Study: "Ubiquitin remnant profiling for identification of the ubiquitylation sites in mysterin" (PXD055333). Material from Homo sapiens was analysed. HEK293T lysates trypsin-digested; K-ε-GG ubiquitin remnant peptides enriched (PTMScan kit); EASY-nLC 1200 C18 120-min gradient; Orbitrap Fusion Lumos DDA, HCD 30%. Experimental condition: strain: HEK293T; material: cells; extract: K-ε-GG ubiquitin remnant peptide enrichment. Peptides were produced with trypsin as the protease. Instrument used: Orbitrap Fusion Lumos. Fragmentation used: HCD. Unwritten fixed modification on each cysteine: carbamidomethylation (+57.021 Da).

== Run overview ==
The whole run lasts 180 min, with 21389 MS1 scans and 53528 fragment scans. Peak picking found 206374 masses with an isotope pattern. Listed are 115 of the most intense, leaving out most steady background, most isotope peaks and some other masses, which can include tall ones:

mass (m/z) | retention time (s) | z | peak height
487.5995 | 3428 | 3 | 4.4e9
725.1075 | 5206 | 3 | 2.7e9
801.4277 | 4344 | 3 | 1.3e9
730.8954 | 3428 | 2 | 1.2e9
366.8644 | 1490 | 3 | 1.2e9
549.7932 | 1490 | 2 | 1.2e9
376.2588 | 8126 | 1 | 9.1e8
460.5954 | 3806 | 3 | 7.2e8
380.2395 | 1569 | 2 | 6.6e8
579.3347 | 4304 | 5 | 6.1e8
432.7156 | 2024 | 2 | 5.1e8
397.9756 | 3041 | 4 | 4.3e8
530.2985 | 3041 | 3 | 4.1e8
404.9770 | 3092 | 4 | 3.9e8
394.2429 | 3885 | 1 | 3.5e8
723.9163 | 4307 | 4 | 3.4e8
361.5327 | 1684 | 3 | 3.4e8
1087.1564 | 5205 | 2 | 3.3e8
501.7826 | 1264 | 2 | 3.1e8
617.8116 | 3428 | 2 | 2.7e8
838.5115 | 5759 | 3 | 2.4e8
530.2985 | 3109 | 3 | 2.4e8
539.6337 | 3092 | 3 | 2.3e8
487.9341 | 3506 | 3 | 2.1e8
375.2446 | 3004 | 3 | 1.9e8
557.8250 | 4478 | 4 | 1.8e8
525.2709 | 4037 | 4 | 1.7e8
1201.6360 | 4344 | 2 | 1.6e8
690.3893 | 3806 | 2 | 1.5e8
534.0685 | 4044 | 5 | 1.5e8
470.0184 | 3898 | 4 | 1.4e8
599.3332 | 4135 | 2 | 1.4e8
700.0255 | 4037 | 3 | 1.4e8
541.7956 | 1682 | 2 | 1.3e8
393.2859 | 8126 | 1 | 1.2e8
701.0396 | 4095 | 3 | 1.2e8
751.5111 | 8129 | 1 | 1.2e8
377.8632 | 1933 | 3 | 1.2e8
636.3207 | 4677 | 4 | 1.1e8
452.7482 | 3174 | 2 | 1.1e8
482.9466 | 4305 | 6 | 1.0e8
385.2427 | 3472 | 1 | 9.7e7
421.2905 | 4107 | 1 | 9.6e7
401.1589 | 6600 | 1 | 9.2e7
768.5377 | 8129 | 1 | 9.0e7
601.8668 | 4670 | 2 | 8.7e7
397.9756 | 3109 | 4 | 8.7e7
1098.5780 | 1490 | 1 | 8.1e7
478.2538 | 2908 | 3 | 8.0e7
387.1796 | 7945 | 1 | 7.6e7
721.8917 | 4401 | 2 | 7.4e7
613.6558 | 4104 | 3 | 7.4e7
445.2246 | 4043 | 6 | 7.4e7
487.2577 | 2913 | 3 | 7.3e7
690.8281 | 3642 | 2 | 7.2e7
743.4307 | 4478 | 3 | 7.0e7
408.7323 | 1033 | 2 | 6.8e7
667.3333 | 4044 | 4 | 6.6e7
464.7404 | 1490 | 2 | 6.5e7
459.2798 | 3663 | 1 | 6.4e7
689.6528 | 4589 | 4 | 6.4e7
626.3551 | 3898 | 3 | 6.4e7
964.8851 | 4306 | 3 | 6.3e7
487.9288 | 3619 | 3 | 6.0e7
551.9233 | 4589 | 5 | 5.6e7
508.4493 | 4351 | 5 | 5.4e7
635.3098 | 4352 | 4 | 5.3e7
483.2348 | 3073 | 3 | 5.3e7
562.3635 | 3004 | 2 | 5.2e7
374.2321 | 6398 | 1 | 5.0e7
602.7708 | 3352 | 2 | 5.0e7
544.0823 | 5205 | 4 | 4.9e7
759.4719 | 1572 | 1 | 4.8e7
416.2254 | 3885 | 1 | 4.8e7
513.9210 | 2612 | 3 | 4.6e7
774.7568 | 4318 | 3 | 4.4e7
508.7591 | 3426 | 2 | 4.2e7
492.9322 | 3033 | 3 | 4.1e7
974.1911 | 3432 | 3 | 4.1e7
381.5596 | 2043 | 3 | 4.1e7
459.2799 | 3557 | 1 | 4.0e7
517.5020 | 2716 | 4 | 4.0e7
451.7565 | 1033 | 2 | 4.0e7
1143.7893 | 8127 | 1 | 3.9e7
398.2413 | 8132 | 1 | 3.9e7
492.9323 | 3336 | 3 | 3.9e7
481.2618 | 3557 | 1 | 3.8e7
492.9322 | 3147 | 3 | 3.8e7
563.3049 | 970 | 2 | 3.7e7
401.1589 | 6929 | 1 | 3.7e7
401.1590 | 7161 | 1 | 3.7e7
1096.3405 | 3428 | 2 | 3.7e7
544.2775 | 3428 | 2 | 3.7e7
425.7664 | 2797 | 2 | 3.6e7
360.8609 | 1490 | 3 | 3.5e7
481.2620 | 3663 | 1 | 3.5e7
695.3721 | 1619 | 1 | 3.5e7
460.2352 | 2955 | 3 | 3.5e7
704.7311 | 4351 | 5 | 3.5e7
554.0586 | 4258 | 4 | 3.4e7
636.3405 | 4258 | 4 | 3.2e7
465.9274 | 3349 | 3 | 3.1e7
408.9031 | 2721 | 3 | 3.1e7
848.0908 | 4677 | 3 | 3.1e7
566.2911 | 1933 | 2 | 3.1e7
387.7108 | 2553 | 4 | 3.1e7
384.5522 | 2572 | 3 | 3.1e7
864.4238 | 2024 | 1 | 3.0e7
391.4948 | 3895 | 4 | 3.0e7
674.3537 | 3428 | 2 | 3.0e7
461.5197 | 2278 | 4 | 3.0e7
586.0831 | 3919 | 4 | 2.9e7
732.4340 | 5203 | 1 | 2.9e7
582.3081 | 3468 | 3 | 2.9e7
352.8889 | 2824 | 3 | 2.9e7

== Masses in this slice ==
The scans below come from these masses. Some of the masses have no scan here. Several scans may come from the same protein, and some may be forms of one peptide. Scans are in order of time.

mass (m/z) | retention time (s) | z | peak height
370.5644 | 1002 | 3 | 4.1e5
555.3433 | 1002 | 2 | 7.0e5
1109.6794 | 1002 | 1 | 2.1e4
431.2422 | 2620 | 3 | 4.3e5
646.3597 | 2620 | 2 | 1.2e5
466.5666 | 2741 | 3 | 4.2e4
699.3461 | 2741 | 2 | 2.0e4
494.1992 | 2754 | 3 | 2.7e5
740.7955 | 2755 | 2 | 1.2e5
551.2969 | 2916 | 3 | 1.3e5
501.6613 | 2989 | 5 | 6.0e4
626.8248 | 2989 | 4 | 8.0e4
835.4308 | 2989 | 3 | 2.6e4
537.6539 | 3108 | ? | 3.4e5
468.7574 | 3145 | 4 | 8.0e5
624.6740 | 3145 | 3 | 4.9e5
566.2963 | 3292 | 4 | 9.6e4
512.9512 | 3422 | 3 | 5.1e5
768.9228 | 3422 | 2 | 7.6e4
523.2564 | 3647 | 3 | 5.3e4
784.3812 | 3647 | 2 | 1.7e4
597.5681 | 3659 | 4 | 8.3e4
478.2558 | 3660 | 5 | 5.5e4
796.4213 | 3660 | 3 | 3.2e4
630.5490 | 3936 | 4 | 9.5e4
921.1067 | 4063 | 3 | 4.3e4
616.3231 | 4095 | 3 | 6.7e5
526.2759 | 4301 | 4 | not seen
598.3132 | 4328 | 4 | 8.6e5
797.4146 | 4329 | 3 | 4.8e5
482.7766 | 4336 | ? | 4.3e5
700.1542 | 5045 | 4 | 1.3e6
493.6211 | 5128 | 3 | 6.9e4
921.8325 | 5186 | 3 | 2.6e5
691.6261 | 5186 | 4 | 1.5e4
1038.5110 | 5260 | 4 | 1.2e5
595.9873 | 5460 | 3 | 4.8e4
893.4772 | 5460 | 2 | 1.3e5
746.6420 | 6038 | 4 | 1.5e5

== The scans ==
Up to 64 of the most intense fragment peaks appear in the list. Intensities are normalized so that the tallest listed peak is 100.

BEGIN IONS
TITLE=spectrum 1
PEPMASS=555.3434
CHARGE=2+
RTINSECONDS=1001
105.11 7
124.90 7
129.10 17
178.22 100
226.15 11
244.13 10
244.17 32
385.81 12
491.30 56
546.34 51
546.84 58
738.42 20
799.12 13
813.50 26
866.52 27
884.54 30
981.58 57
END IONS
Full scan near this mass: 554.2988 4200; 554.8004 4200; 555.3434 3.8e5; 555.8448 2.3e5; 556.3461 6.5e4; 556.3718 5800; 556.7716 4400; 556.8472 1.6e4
Call: KPAGAAK[GG]KPK - good; KPAGAAKK[GG]PK - speculative
Source protein: Histone H1.4 (H1-4, P10412) (or a close relative)
Interpreted peaks (top candidate): 129.10 = y1-H2O+ | 226.15 = b2+ | 244.17 = y2+ | 491.30 = y9++ | 546.34 = prec-H2O++ | 546.84 = prec-NH3++ | 738.42 = b7+ | 813.50 = y7+ | 866.52 = b8+ | 884.54 = y8+ | 981.58 = y9+

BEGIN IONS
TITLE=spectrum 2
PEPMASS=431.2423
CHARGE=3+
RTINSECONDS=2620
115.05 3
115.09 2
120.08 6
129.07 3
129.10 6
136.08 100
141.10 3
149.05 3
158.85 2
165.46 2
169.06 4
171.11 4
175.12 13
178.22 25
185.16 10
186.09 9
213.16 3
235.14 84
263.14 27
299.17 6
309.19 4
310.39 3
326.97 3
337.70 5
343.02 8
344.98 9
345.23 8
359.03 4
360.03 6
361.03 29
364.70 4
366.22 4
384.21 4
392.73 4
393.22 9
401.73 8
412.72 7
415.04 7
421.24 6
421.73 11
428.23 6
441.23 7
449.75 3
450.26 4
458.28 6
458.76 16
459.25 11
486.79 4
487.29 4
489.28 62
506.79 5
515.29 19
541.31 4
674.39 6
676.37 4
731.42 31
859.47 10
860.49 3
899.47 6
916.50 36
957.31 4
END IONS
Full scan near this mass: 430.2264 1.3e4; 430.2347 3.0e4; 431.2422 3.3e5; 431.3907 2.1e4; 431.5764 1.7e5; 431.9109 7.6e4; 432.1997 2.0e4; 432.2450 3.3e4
Call: YVIGQK[GG]GSGIR - firm
Source protein: Vigilin (HDLBP, Q00341)
Interpreted peaks: 136.08 = immonium Y | 171.11 = internal IG | 175.12 = y1+ | 185.16 = internal VI-CO | 186.09 = internal GQ | 213.16 = internal VI | 235.14 = a2+ | 263.14 = b2+ | 299.17 = internal IGQ | 345.23 = y3+ | 366.22 = y6++ | 393.22 = b6-H2O++ | 421.24 = y7-H2O++ | 421.73 = b7-H2O++ | 428.23 = internal GQK[GG] | 489.28 = y5+ | 506.79 = y9-NH3++ | 515.29 = y9++ | 541.31 = internal IGQK[GG] | 731.42 = y6+ | 859.47 = y7+ | 899.47 = y8-NH3+ | 916.50 = y8+

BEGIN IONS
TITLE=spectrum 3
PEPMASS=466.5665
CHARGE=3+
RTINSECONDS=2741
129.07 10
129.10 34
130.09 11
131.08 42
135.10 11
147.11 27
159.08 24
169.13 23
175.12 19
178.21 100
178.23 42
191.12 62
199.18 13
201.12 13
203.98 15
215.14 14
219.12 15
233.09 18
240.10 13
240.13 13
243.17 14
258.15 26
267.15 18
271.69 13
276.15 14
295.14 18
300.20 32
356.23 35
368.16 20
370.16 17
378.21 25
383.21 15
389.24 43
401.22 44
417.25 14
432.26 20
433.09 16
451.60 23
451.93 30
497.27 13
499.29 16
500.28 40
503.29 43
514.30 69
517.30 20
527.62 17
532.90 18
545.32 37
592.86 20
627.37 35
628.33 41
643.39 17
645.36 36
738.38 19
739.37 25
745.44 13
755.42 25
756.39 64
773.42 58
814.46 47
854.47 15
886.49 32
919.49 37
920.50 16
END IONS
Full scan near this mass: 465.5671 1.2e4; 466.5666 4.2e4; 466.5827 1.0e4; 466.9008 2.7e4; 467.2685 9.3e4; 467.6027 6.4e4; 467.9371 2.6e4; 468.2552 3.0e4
Call: AFMESSSLQK[GG]R - good
Source protein: Tectonic-like complex member MKS1 (MKS1, Q9NXB0)
Interpreted peaks: 175.12 = y1+ | 191.12 = a2+ | 219.12 = b2+ | 417.25 = y2+ | 545.32 = y3+ | 745.44 = y5+ | 814.46 = y6-H2O+ | 919.49 = y7+

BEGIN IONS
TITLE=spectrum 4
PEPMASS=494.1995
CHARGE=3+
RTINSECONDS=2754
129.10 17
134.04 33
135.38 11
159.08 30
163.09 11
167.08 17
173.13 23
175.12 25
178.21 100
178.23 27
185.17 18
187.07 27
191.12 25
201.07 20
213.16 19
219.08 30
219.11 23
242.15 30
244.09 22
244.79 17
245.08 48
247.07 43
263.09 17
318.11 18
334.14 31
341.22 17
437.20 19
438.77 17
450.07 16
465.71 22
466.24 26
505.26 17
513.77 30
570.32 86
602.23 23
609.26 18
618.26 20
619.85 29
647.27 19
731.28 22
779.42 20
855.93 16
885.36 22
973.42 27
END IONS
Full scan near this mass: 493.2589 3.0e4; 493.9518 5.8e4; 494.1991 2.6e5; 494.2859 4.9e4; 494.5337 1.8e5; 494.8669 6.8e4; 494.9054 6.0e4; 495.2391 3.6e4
Call: MDAFMHEK[GG]NED - firm
Source protein: Deoxyhypusine synthase (DHPS, P49366)
Interpreted peaks: 134.04 = y1+ | 219.08 = a2+ | 245.08 = y2-H2O+ | 247.07 = b2+ | 263.09 = y2+ | 318.11 = b3+ | 334.14 = internal DAF | 602.23 = y4-NH3+ | 609.26 = y9-NH3++ | 731.28 = y5-NH3+ | 885.36 = y6+

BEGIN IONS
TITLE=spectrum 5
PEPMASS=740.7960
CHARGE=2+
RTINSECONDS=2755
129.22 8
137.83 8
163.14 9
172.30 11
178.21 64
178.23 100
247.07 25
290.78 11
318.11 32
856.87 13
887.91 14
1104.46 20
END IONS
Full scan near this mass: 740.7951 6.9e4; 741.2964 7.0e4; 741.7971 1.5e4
Call: MDAFMHEK[GG]NED - good
Source protein: Deoxyhypusine synthase (DHPS, P49366)
Interpreted peaks: 247.07 = b2+ | 318.11 = b3+ | 1104.46 = b8+

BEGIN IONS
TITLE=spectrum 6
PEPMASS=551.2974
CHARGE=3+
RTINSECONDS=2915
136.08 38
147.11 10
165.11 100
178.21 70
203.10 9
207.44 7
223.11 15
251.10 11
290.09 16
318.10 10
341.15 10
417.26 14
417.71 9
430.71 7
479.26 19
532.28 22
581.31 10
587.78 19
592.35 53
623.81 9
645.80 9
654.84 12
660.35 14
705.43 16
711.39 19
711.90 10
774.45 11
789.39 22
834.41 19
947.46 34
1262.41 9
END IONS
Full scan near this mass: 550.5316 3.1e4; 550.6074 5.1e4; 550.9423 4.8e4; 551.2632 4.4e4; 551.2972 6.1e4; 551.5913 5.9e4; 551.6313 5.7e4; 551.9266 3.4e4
Call: HEVLLISAEQDK[GG]R - firm
Source protein: Vigilin (HDLBP, Q00341)
Interpreted peaks: 417.26 = y2+ | 430.71 = y6++ | 479.26 = b4+ | 592.35 = b5+ | 660.35 = y4+ | 705.43 = b6+ | 774.45 = b7-H2O+ | 789.39 = y5+ | 947.46 = y7+

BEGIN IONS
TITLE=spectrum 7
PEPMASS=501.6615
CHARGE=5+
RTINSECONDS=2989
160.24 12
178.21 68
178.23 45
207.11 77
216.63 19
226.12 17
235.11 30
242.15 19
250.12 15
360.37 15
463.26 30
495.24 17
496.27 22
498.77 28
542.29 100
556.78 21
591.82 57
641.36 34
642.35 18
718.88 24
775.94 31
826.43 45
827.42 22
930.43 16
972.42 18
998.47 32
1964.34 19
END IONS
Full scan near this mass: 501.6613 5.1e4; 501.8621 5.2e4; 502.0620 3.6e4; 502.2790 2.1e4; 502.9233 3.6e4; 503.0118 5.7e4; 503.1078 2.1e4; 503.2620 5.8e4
Call: SFLQPHSSNPQVVSAVSHQGK[GG]R - good
Source protein: DNA polymerase eta (POLH, Q9Y253)
Interpreted peaks: 207.11 = a2+ | 226.12 = internal QP | 235.11 = b2+ | 463.26 = y7++ | 498.77 = y8++ | 542.29 = y9++ | 591.82 = y10++ | 641.36 = y11++ | 826.43 = y6+ | 998.47 = b9+

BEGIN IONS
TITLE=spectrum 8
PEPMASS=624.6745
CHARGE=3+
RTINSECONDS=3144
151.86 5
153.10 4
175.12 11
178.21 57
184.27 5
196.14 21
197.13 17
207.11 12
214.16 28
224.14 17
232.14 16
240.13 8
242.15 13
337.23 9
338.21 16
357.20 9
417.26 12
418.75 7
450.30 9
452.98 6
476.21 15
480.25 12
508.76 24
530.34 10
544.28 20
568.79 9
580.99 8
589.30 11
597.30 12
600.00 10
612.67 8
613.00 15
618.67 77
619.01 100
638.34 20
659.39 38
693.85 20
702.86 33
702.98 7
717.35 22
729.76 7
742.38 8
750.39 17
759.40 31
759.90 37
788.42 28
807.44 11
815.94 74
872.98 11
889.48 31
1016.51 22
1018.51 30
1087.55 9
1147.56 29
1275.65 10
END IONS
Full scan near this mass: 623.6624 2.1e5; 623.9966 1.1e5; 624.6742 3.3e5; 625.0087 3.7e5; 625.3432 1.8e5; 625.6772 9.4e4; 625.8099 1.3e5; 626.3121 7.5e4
Call: QIILEKEETEELK[GG]R - firm
Source protein: X-ray repair cross-complementing protein 6 (XRCC6, P12956)
Interpreted peaks: 175.12 = y1+ | 214.16 = a2+ | 224.14 = b2-H2O+ | 242.15 = b2+ | 337.23 = b3-H2O+ | 338.21 = b3-NH3+ | 417.26 = y2+ | 418.75 = b7-H2O++ | 450.30 = b4-H2O+ | 530.34 = y3+ | 618.67 = prec-H2O+++ | 619.01 = prec-NH3+++ | 638.34 = y9++ | 659.39 = y4+ | 693.85 = y10-H2O++ | 702.86 = y10++ | 750.39 = y11-H2O++ | 759.40 = y11++ | 759.90 = y11++ M+1 | 788.42 = y5+ | 815.94 = y12++ | 889.48 = y6+ | 1018.51 = y7+ | 1147.56 = y8+ | 1275.65 = y9+

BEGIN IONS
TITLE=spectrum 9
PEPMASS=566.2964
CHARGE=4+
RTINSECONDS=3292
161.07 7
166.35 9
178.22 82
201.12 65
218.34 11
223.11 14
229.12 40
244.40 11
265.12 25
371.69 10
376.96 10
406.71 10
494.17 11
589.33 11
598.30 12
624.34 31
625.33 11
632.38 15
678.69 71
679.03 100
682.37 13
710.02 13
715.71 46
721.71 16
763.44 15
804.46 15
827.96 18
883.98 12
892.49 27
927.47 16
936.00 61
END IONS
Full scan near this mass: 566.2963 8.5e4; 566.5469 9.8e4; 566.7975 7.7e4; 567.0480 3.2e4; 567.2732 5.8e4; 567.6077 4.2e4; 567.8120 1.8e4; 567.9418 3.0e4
Call: VEYSEEELKTHISK[GG]GTLGK - tentative; VEYSEEELKTHISKGTLGK[GG] - speculative; VEYSEEELK[GG]THISKGTLGK - speculative
Source protein: X-ray repair cross-complementing protein 6 (XRCC6, P12956)
Interpreted peaks (top candidate): 201.12 = a2+ | 229.12 = b2+ | 624.34 = y16+++ | 678.69 = y17+++ | 679.03 = y17+++ M+1 | 721.71 = y18+++ | 763.44 = y13++ | 804.46 = y7+ | 827.96 = y14++ | 883.98 = y15-NH3++ | 892.49 = y15++ | 927.47 = y16-NH3++ | 936.00 = y16++

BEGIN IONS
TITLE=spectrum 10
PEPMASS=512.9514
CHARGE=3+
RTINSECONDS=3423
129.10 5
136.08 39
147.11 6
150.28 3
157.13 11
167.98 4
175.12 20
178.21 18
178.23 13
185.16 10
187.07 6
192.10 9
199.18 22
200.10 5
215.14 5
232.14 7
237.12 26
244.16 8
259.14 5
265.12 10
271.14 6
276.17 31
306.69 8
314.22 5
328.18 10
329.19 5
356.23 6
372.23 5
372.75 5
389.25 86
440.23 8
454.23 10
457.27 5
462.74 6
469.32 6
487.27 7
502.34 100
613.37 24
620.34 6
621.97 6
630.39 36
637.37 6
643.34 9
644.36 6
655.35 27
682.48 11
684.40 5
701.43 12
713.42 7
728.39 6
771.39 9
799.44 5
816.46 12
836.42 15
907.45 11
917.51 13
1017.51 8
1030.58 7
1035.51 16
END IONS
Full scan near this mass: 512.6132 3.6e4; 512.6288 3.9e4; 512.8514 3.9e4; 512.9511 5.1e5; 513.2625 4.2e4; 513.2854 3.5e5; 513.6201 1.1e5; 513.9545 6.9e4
Call: YTK[GG]LTDAQILTR - firm
Source protein: Replication factor C subunit 2 (RFC2, P35250)
Interpreted peaks: 136.08 = immonium Y | 175.12 = y1+ | 187.07 = internal DA | 200.10 = internal AQ | 215.14 = internal LT | 237.12 = a2+ | 259.14 = y2-NH3+ | 265.12 = b2+ | 276.17 = y2+ | 306.69 = y5-H2O++ | 356.23 = internal K[GG]L | 372.23 = y3-NH3+ | 389.25 = y3+ | 454.23 = b7++ | 502.34 = y4+ | 613.37 = y5-NH3+ | 620.34 = b4+ | 630.39 = y5+ | 684.40 = y6-NH3+ | 701.43 = y6+ | 799.44 = y7-NH3+ | 816.46 = y7+ | 836.42 = b6+ | 907.45 = b7+ | 917.51 = y8+ | 1017.51 = b8-H2O+ | 1030.58 = y9+ | 1035.51 = b8+

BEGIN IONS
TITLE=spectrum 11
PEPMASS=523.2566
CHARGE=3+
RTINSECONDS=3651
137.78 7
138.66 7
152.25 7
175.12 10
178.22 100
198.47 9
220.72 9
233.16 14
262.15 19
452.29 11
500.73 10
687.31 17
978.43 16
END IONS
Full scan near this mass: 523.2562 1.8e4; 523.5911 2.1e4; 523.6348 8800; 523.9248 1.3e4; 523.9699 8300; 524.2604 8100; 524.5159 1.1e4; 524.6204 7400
Call: LFSK[GG]YQYFDSR - good
Source protein: Transmembrane protein 18 (TMEM18, Q96B42)
Interpreted peaks: 175.12 = y1+ | 233.16 = a2+ | 262.15 = y2+ | 687.31 = y5+ | 978.43 = y7+

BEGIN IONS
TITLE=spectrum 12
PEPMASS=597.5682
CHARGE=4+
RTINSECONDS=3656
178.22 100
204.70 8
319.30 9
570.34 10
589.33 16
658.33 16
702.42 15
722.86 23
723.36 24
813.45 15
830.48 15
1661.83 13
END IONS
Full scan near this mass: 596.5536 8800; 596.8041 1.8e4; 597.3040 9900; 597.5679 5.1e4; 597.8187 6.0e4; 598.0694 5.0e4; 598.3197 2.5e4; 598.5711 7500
Call: ALKDEEKMELQEIQLK[GG]EAK - good
Source protein: Isoform 2 of Tropomyosin alpha-3 chain (TPM3, P06753-2) (or a close relative)
Interpreted peaks: 589.33 = y4+ | 658.33 = b11++ | 702.42 = y5+ | 722.86 = b12++ | 813.45 = y6-NH3+ | 830.48 = y6+

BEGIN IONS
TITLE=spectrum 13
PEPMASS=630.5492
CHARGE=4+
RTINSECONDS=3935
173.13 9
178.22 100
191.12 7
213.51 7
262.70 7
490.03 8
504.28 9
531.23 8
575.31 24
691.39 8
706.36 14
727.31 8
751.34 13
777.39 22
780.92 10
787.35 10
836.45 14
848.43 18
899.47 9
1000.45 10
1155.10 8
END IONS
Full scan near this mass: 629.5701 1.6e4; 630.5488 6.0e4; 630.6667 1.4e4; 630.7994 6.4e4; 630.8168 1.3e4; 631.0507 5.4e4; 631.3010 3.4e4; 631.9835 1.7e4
Call: VTGEADVEFATHEDAVAAMAK[GG]DK - good
Source protein: Heterogeneous nuclear ribonucleoprotein H2 (HNRNPH2, P55795)
Interpreted peaks: 173.13 = a2+ | 504.28 = y3+ | 575.31 = y4+ | 706.36 = y5+ | 751.34 = b14++ | 777.39 = y6+ | 848.43 = y7+

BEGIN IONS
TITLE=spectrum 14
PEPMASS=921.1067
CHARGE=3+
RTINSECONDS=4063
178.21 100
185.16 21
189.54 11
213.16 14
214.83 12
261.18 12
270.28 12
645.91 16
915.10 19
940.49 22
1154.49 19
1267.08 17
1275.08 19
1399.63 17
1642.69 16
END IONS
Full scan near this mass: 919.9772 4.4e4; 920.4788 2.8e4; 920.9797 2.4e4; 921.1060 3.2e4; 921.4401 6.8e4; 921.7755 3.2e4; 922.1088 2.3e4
Call: IVK[GG]ADEHVIDQGDDGDNFYVIER - tentative
Source protein: cAMP-dependent protein kinase type II-alpha regulatory subunit (PRKAR2A, P13861), if the peptide is right
Interpreted peaks: 185.16 = a2+ | 213.16 = b2+ | 915.10 = prec-H2O+++ | 940.49 = y7+ | 1275.08 = y21++ | 1642.69 = y14+

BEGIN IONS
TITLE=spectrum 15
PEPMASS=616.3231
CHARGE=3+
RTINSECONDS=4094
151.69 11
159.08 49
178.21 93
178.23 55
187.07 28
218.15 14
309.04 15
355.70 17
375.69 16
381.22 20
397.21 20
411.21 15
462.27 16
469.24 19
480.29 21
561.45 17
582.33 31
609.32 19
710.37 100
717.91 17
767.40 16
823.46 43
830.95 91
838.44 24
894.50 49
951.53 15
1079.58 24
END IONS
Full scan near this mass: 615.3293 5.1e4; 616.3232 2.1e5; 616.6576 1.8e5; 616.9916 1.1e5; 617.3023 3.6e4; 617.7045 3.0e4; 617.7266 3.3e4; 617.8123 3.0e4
Call: GEPEK[GG]LGQALTEVYAK - firm
Source protein: Vigilin (HDLBP, Q00341)
Interpreted peaks: 159.08 = a2+ | 187.07 = b2+ | 218.15 = y2+ | 355.70 = y6++ | 375.69 = b6-H2O++ | 381.22 = y3+ | 480.29 = y4+ | 582.33 = internal PEK[GG]L | 609.32 = y5+ | 710.37 = y6+ | 717.91 = y12++ | 823.46 = y7+ | 830.95 = y14++ | 894.50 = y8+ | 1079.58 = y10+

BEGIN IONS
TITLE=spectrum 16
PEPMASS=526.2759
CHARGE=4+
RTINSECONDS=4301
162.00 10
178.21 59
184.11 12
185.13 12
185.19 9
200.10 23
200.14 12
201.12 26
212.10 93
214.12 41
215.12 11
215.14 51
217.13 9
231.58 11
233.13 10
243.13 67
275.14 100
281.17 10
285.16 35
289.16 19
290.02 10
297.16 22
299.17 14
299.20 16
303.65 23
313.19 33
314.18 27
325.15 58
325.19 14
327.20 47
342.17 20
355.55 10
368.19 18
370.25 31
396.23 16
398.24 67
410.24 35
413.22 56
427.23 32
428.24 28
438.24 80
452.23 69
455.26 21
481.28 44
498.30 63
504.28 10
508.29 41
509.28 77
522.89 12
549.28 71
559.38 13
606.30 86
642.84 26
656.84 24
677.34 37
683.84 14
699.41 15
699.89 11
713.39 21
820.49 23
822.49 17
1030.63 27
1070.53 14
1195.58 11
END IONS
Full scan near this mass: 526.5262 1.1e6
Call: LEVEK[GG]AFHPFIAGPYNR - firm
Source protein: Vigilin (HDLBP, Q00341)
Interpreted peaks: 215.14 = a2+ | 243.13 = b2+ | 275.14 = y4++ | 289.16 = y2+ | 303.65 = y5++ | 452.23 = y3+ | 549.28 = y4+ | 606.30 = y5+ | 656.84 = b10++ | 677.34 = y6+ | 713.39 = b5+

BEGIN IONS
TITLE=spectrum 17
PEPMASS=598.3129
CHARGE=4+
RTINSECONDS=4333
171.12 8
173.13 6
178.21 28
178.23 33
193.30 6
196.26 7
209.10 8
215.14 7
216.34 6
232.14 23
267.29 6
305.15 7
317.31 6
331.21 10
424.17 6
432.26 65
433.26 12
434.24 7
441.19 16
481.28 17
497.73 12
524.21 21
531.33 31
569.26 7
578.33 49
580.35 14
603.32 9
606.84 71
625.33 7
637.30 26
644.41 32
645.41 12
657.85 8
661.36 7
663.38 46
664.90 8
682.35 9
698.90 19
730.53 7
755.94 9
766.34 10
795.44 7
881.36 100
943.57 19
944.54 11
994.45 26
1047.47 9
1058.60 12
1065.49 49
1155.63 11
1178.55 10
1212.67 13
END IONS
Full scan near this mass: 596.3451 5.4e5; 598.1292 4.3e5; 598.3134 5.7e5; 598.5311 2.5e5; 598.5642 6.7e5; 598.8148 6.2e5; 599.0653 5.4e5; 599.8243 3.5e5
Call: AHEGEIEDLALGPDGK[GG]LVTVGR - firm
Source protein: Guanine nucleotide-exchange factor SEC12 (PREB, Q9HCU5)
Interpreted peaks: 209.10 = b2+ | 232.14 = y2+ | 331.21 = y3+ | 432.26 = y4+ | 441.19 = b8++ | 497.73 = b9++ | 524.21 = b5+ | 531.33 = y5+ | 578.33 = y10++ | 606.84 = y11++ | 625.33 = internal PDGK[GG]L | 637.30 = b6+ | 644.41 = y6+ | 663.38 = y12++ | 698.90 = y13++ | 766.34 = b7+ | 881.36 = b8+ | 943.57 = y8+ | 994.45 = b9+ | 1058.60 = y9+ | 1065.49 = b10+ | 1212.67 = y11+

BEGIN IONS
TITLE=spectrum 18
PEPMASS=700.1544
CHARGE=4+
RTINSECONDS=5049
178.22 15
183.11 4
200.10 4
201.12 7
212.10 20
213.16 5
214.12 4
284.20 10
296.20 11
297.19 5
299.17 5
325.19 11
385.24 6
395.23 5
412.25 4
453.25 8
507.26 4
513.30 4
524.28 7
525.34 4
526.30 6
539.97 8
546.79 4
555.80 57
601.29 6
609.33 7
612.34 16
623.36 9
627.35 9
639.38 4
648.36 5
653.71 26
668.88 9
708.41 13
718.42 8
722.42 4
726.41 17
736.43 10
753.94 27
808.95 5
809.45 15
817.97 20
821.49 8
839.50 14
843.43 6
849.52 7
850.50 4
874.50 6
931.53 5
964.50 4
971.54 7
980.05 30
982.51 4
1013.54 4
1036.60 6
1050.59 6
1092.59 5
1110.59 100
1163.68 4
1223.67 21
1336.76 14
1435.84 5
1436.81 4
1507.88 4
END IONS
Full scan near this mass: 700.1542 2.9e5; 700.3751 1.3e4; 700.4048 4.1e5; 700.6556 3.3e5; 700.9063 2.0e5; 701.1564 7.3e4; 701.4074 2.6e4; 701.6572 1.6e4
Call: SLPQPKLGTQLPSWLLAPASRPQRR - tentative
Source protein: Phosphoinositide 3-kinase regulatory subunit 5 (PIK3R5, Q8WYR1), if the peptide is right
Interpreted peaks: 183.11 = b2-H2O+ | 201.12 = b2+ | 513.30 = y13+++ | 808.95 = y14-H2O++ | 809.45 = y14-NH3++ | 817.97 = y14++ | 821.49 = b8+ | 874.50 = y15++ | 980.05 = y17-H2O++ | 1050.59 = b10+ | 1163.68 = b11+

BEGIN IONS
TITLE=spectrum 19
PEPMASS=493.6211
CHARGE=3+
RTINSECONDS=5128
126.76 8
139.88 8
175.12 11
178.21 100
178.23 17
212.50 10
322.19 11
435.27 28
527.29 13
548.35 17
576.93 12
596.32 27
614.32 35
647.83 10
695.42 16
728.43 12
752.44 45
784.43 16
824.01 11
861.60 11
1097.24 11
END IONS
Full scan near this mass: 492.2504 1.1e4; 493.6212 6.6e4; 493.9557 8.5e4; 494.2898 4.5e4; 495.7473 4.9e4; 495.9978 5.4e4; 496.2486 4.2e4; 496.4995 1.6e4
Call: RAAVESLGFILFR - firm
Source protein: 26S proteasome non-ATPase regulatory subunit 1 (PSMD1, Q99460)
Interpreted peaks: 175.12 = y1+ | 322.19 = y2+ | 435.27 = y3+ | 527.29 = b5+ | 548.35 = y4+ | 596.32 = b6-H2O+ | 614.32 = b6+ | 695.42 = y5+ | 752.44 = y6+ | 784.43 = b8+

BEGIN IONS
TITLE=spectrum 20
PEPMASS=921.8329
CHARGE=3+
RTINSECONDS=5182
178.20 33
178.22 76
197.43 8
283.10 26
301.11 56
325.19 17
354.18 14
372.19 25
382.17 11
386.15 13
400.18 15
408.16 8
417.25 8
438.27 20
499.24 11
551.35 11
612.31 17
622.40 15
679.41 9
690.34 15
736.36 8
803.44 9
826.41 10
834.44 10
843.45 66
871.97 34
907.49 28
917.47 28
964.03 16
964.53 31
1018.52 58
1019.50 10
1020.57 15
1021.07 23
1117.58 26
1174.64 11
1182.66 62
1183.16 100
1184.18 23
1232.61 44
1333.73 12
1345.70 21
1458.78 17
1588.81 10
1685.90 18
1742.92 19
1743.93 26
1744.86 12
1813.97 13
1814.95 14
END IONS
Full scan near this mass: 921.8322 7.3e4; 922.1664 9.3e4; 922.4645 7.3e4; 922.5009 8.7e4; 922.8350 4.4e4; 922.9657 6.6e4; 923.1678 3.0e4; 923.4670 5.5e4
Call: EGNVPNIIIAGPPGTGK[GG]TTSILCLAR - good
Source protein: Replication factor C subunit 2 (RFC2, P35250)
Interpreted peaks: 283.10 = b3-H2O+ | 301.11 = b3+ | 325.19 = internal PNI | 372.19 = a4+ | 382.17 = b4-H2O+ | 400.18 = b4+ | 438.27 = internal PNII | 551.35 = internal PNIII | 622.40 = internal PNIIIA | 843.45 = y15++ | 871.97 = y16++ | 907.49 = y17++ | 964.03 = y18++ | 964.53 = y18++ M+1 | 1020.57 = y19++ | 1182.66 = y22++ | 1183.16 = y22++ M+1 | 1333.73 = y11+ | 1685.90 = y15+ | 1742.92 = y16+ | 1743.93 = y16+ M+1 | 1813.97 = y17+

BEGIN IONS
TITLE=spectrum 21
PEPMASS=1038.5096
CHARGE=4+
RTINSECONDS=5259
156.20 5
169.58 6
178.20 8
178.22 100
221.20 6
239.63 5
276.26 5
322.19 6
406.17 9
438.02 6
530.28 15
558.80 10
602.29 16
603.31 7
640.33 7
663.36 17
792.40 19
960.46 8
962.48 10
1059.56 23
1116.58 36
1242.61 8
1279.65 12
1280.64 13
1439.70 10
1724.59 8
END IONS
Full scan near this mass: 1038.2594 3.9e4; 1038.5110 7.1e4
Call: not identified

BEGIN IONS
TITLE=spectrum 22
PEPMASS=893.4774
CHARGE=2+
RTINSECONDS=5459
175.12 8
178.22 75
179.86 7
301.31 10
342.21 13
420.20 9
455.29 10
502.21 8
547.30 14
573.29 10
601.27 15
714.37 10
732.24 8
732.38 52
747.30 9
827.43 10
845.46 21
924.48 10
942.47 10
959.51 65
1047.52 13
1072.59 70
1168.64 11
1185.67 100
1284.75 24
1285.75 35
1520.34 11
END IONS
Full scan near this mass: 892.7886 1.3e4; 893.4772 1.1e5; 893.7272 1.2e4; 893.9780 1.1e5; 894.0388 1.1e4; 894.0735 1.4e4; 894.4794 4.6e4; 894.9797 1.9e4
Call: [Acetyl]-GCK[GG]VLLNIGQQMLR - firm
Source protein: High affinity cationic amino acid transporter 1 (SLC7A1, P30825)
Interpreted peaks: 175.12 = y1+ | 342.21 = internal K[GG]V | 502.21 = b3+ | 547.30 = y4+ | 601.27 = b4+ | 714.37 = b5+ | 732.38 = y6+ | 845.46 = y7+ | 924.48 = b7-NH3+ | 942.47 = y8-NH3+ | 959.51 = y8+ | 1072.59 = y9+ | 1168.64 = y10-NH3+ | 1185.67 = y10+ | 1284.75 = y11+ | 1285.75 = y11+ M+1

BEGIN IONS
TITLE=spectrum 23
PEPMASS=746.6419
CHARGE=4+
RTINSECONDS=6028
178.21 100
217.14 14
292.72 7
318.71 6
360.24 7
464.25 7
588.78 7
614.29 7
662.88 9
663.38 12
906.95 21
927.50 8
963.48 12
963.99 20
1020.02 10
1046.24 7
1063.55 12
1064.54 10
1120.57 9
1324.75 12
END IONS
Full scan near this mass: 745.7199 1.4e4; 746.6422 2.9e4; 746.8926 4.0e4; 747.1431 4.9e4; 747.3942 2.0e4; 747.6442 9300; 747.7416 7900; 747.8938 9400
Call: MITSAAGIISLLDEDEPQLK[GG]EFALHK - tentative
Source protein: 26S proteasome non-ATPase regulatory subunit 1 (PSMD1, Q99460), if the peptide is right
Interpreted peaks: 217.14 = a2+ | 614.29 = b7-H2O+ | 662.88 = y10++ | 906.95 = y14++ | 927.50 = b10-H2O+ | 963.48 = y15++ | 963.99 = y15++ M+1 | 1020.02 = y16++ | 1063.55 = y17++ | 1120.57 = b20++ | 1324.75 = y10+

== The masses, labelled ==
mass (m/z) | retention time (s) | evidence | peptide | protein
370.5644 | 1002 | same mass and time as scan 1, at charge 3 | KPAGAAK[GG]KPK (site uncertain) | H1-4 (or a close relative)
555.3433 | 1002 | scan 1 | KPAGAAK[GG]KPK (site uncertain) | H1-4 (or a close relative)
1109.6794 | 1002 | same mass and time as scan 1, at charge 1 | KPAGAAK[GG]KPK (site uncertain) | H1-4 (or a close relative)
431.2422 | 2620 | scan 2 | YVIGQK[GG]GSGIR | HDLBP
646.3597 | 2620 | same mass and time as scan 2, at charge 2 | YVIGQK[GG]GSGIR | HDLBP
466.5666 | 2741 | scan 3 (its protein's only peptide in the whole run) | AFMESSSLQK[GG]R | MKS1 (rests on one peptide)
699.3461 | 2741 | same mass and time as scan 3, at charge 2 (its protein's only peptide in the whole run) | AFMESSSLQK[GG]R | MKS1 (rests on one peptide)
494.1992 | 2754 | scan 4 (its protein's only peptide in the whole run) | MDAFMHEK[GG]NED | DHPS (rests on one peptide)
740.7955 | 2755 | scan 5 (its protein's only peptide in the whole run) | MDAFMHEK[GG]NED | DHPS (rests on one peptide)
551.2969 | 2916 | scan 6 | HEVLLISAEQDK[GG]R | HDLBP
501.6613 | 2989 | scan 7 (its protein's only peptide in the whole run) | SFLQPHSSNPQVVSAVSHQGK[GG]R | POLH (rests on one peptide)
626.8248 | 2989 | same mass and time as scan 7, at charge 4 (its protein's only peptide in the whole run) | SFLQPHSSNPQVVSAVSHQGK[GG]R | POLH (rests on one peptide)
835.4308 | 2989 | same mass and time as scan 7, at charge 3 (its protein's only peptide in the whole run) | SFLQPHSSNPQVVSAVSHQGK[GG]R | POLH (rests on one peptide)
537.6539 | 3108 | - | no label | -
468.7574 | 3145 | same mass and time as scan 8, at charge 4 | QIILEKEETEELK[GG]R | XRCC6
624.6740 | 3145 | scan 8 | QIILEKEETEELK[GG]R | XRCC6
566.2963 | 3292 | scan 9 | VEYSEEELKTHISK[GG]GTLGK (site uncertain) | XRCC6
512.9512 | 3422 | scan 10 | YTK[GG]LTDAQILTR | RFC2
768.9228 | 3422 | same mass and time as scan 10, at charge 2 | YTK[GG]LTDAQILTR | RFC2
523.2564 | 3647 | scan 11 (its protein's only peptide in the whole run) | LFSK[GG]YQYFDSR | TMEM18 (rests on one peptide)
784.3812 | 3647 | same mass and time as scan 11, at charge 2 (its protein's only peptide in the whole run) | LFSK[GG]YQYFDSR | TMEM18 (rests on one peptide)
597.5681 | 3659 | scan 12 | ALKDEEKMELQEIQLK[GG]EAK | TPM3 (or a close relative)
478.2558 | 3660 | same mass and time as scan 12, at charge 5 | ALKDEEKMELQEIQLK[GG]EAK | TPM3 (or a close relative)
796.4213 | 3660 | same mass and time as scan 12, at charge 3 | ALKDEEKMELQEIQLK[GG]EAK | TPM3 (or a close relative)
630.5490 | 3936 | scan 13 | VTGEADVEFATHEDAVAAMAK[GG]DK | HNRNPH2
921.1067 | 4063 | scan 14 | IVK[GG]ADEHVIDQGDDGDNFYVIER (uncertain) | PRKAR2A, if the peptide is right
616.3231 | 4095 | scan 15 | GEPEK[GG]LGQALTEVYAK | HDLBP
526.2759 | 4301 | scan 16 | LEVEK[GG]AFHPFIAGPYNR | HDLBP
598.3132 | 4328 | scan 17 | AHEGEIEDLALGPDGK[GG]LVTVGR | PREB
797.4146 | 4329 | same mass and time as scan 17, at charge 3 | AHEGEIEDLALGPDGK[GG]LVTVGR | PREB
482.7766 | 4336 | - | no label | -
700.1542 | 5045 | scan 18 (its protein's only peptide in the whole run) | SLPQPKLGTQLPSWLLAPASRPQRR (uncertain) | PIK3R5, if the peptide is right (rests on one peptide)
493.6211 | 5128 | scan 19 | RAAVESLGFILFR | PSMD1
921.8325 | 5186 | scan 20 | EGNVPNIIIAGPPGTGK[GG]TTSILCLAR | RFC2
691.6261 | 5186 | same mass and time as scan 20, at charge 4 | EGNVPNIIIAGPPGTGK[GG]TTSILCLAR | RFC2
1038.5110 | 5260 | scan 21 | no label | -
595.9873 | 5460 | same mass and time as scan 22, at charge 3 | [Acetyl]-GCK[GG]VLLNIGQQMLR | SLC7A1
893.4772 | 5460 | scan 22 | [Acetyl]-GCK[GG]VLLNIGQQMLR | SLC7A1
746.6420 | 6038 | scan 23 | MITSAAGIISLLDEDEPQLK[GG]EFALHK (uncertain) | PSMD1, if the peptide is right

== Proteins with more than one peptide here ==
- Scans 2, 6, 15 and 16: 4 peptides of Vigilin (HDLBP, Q00341). These scans cover residues 210-222, 227-243, 345-360 and 986-996 of its 1268 residues.
- Scans 8 and 9: 2 peptides of X-ray repair cross-complementing protein 6 (XRCC6, P12956). These scans cover residues 326-339 and 557-575 of its 609 residues.
- Scans 10 and 20: 2 peptides of Replication factor C subunit 2 (RFC2, P35250). These scans cover residues 66-91 and 190-201 of its 354 residues.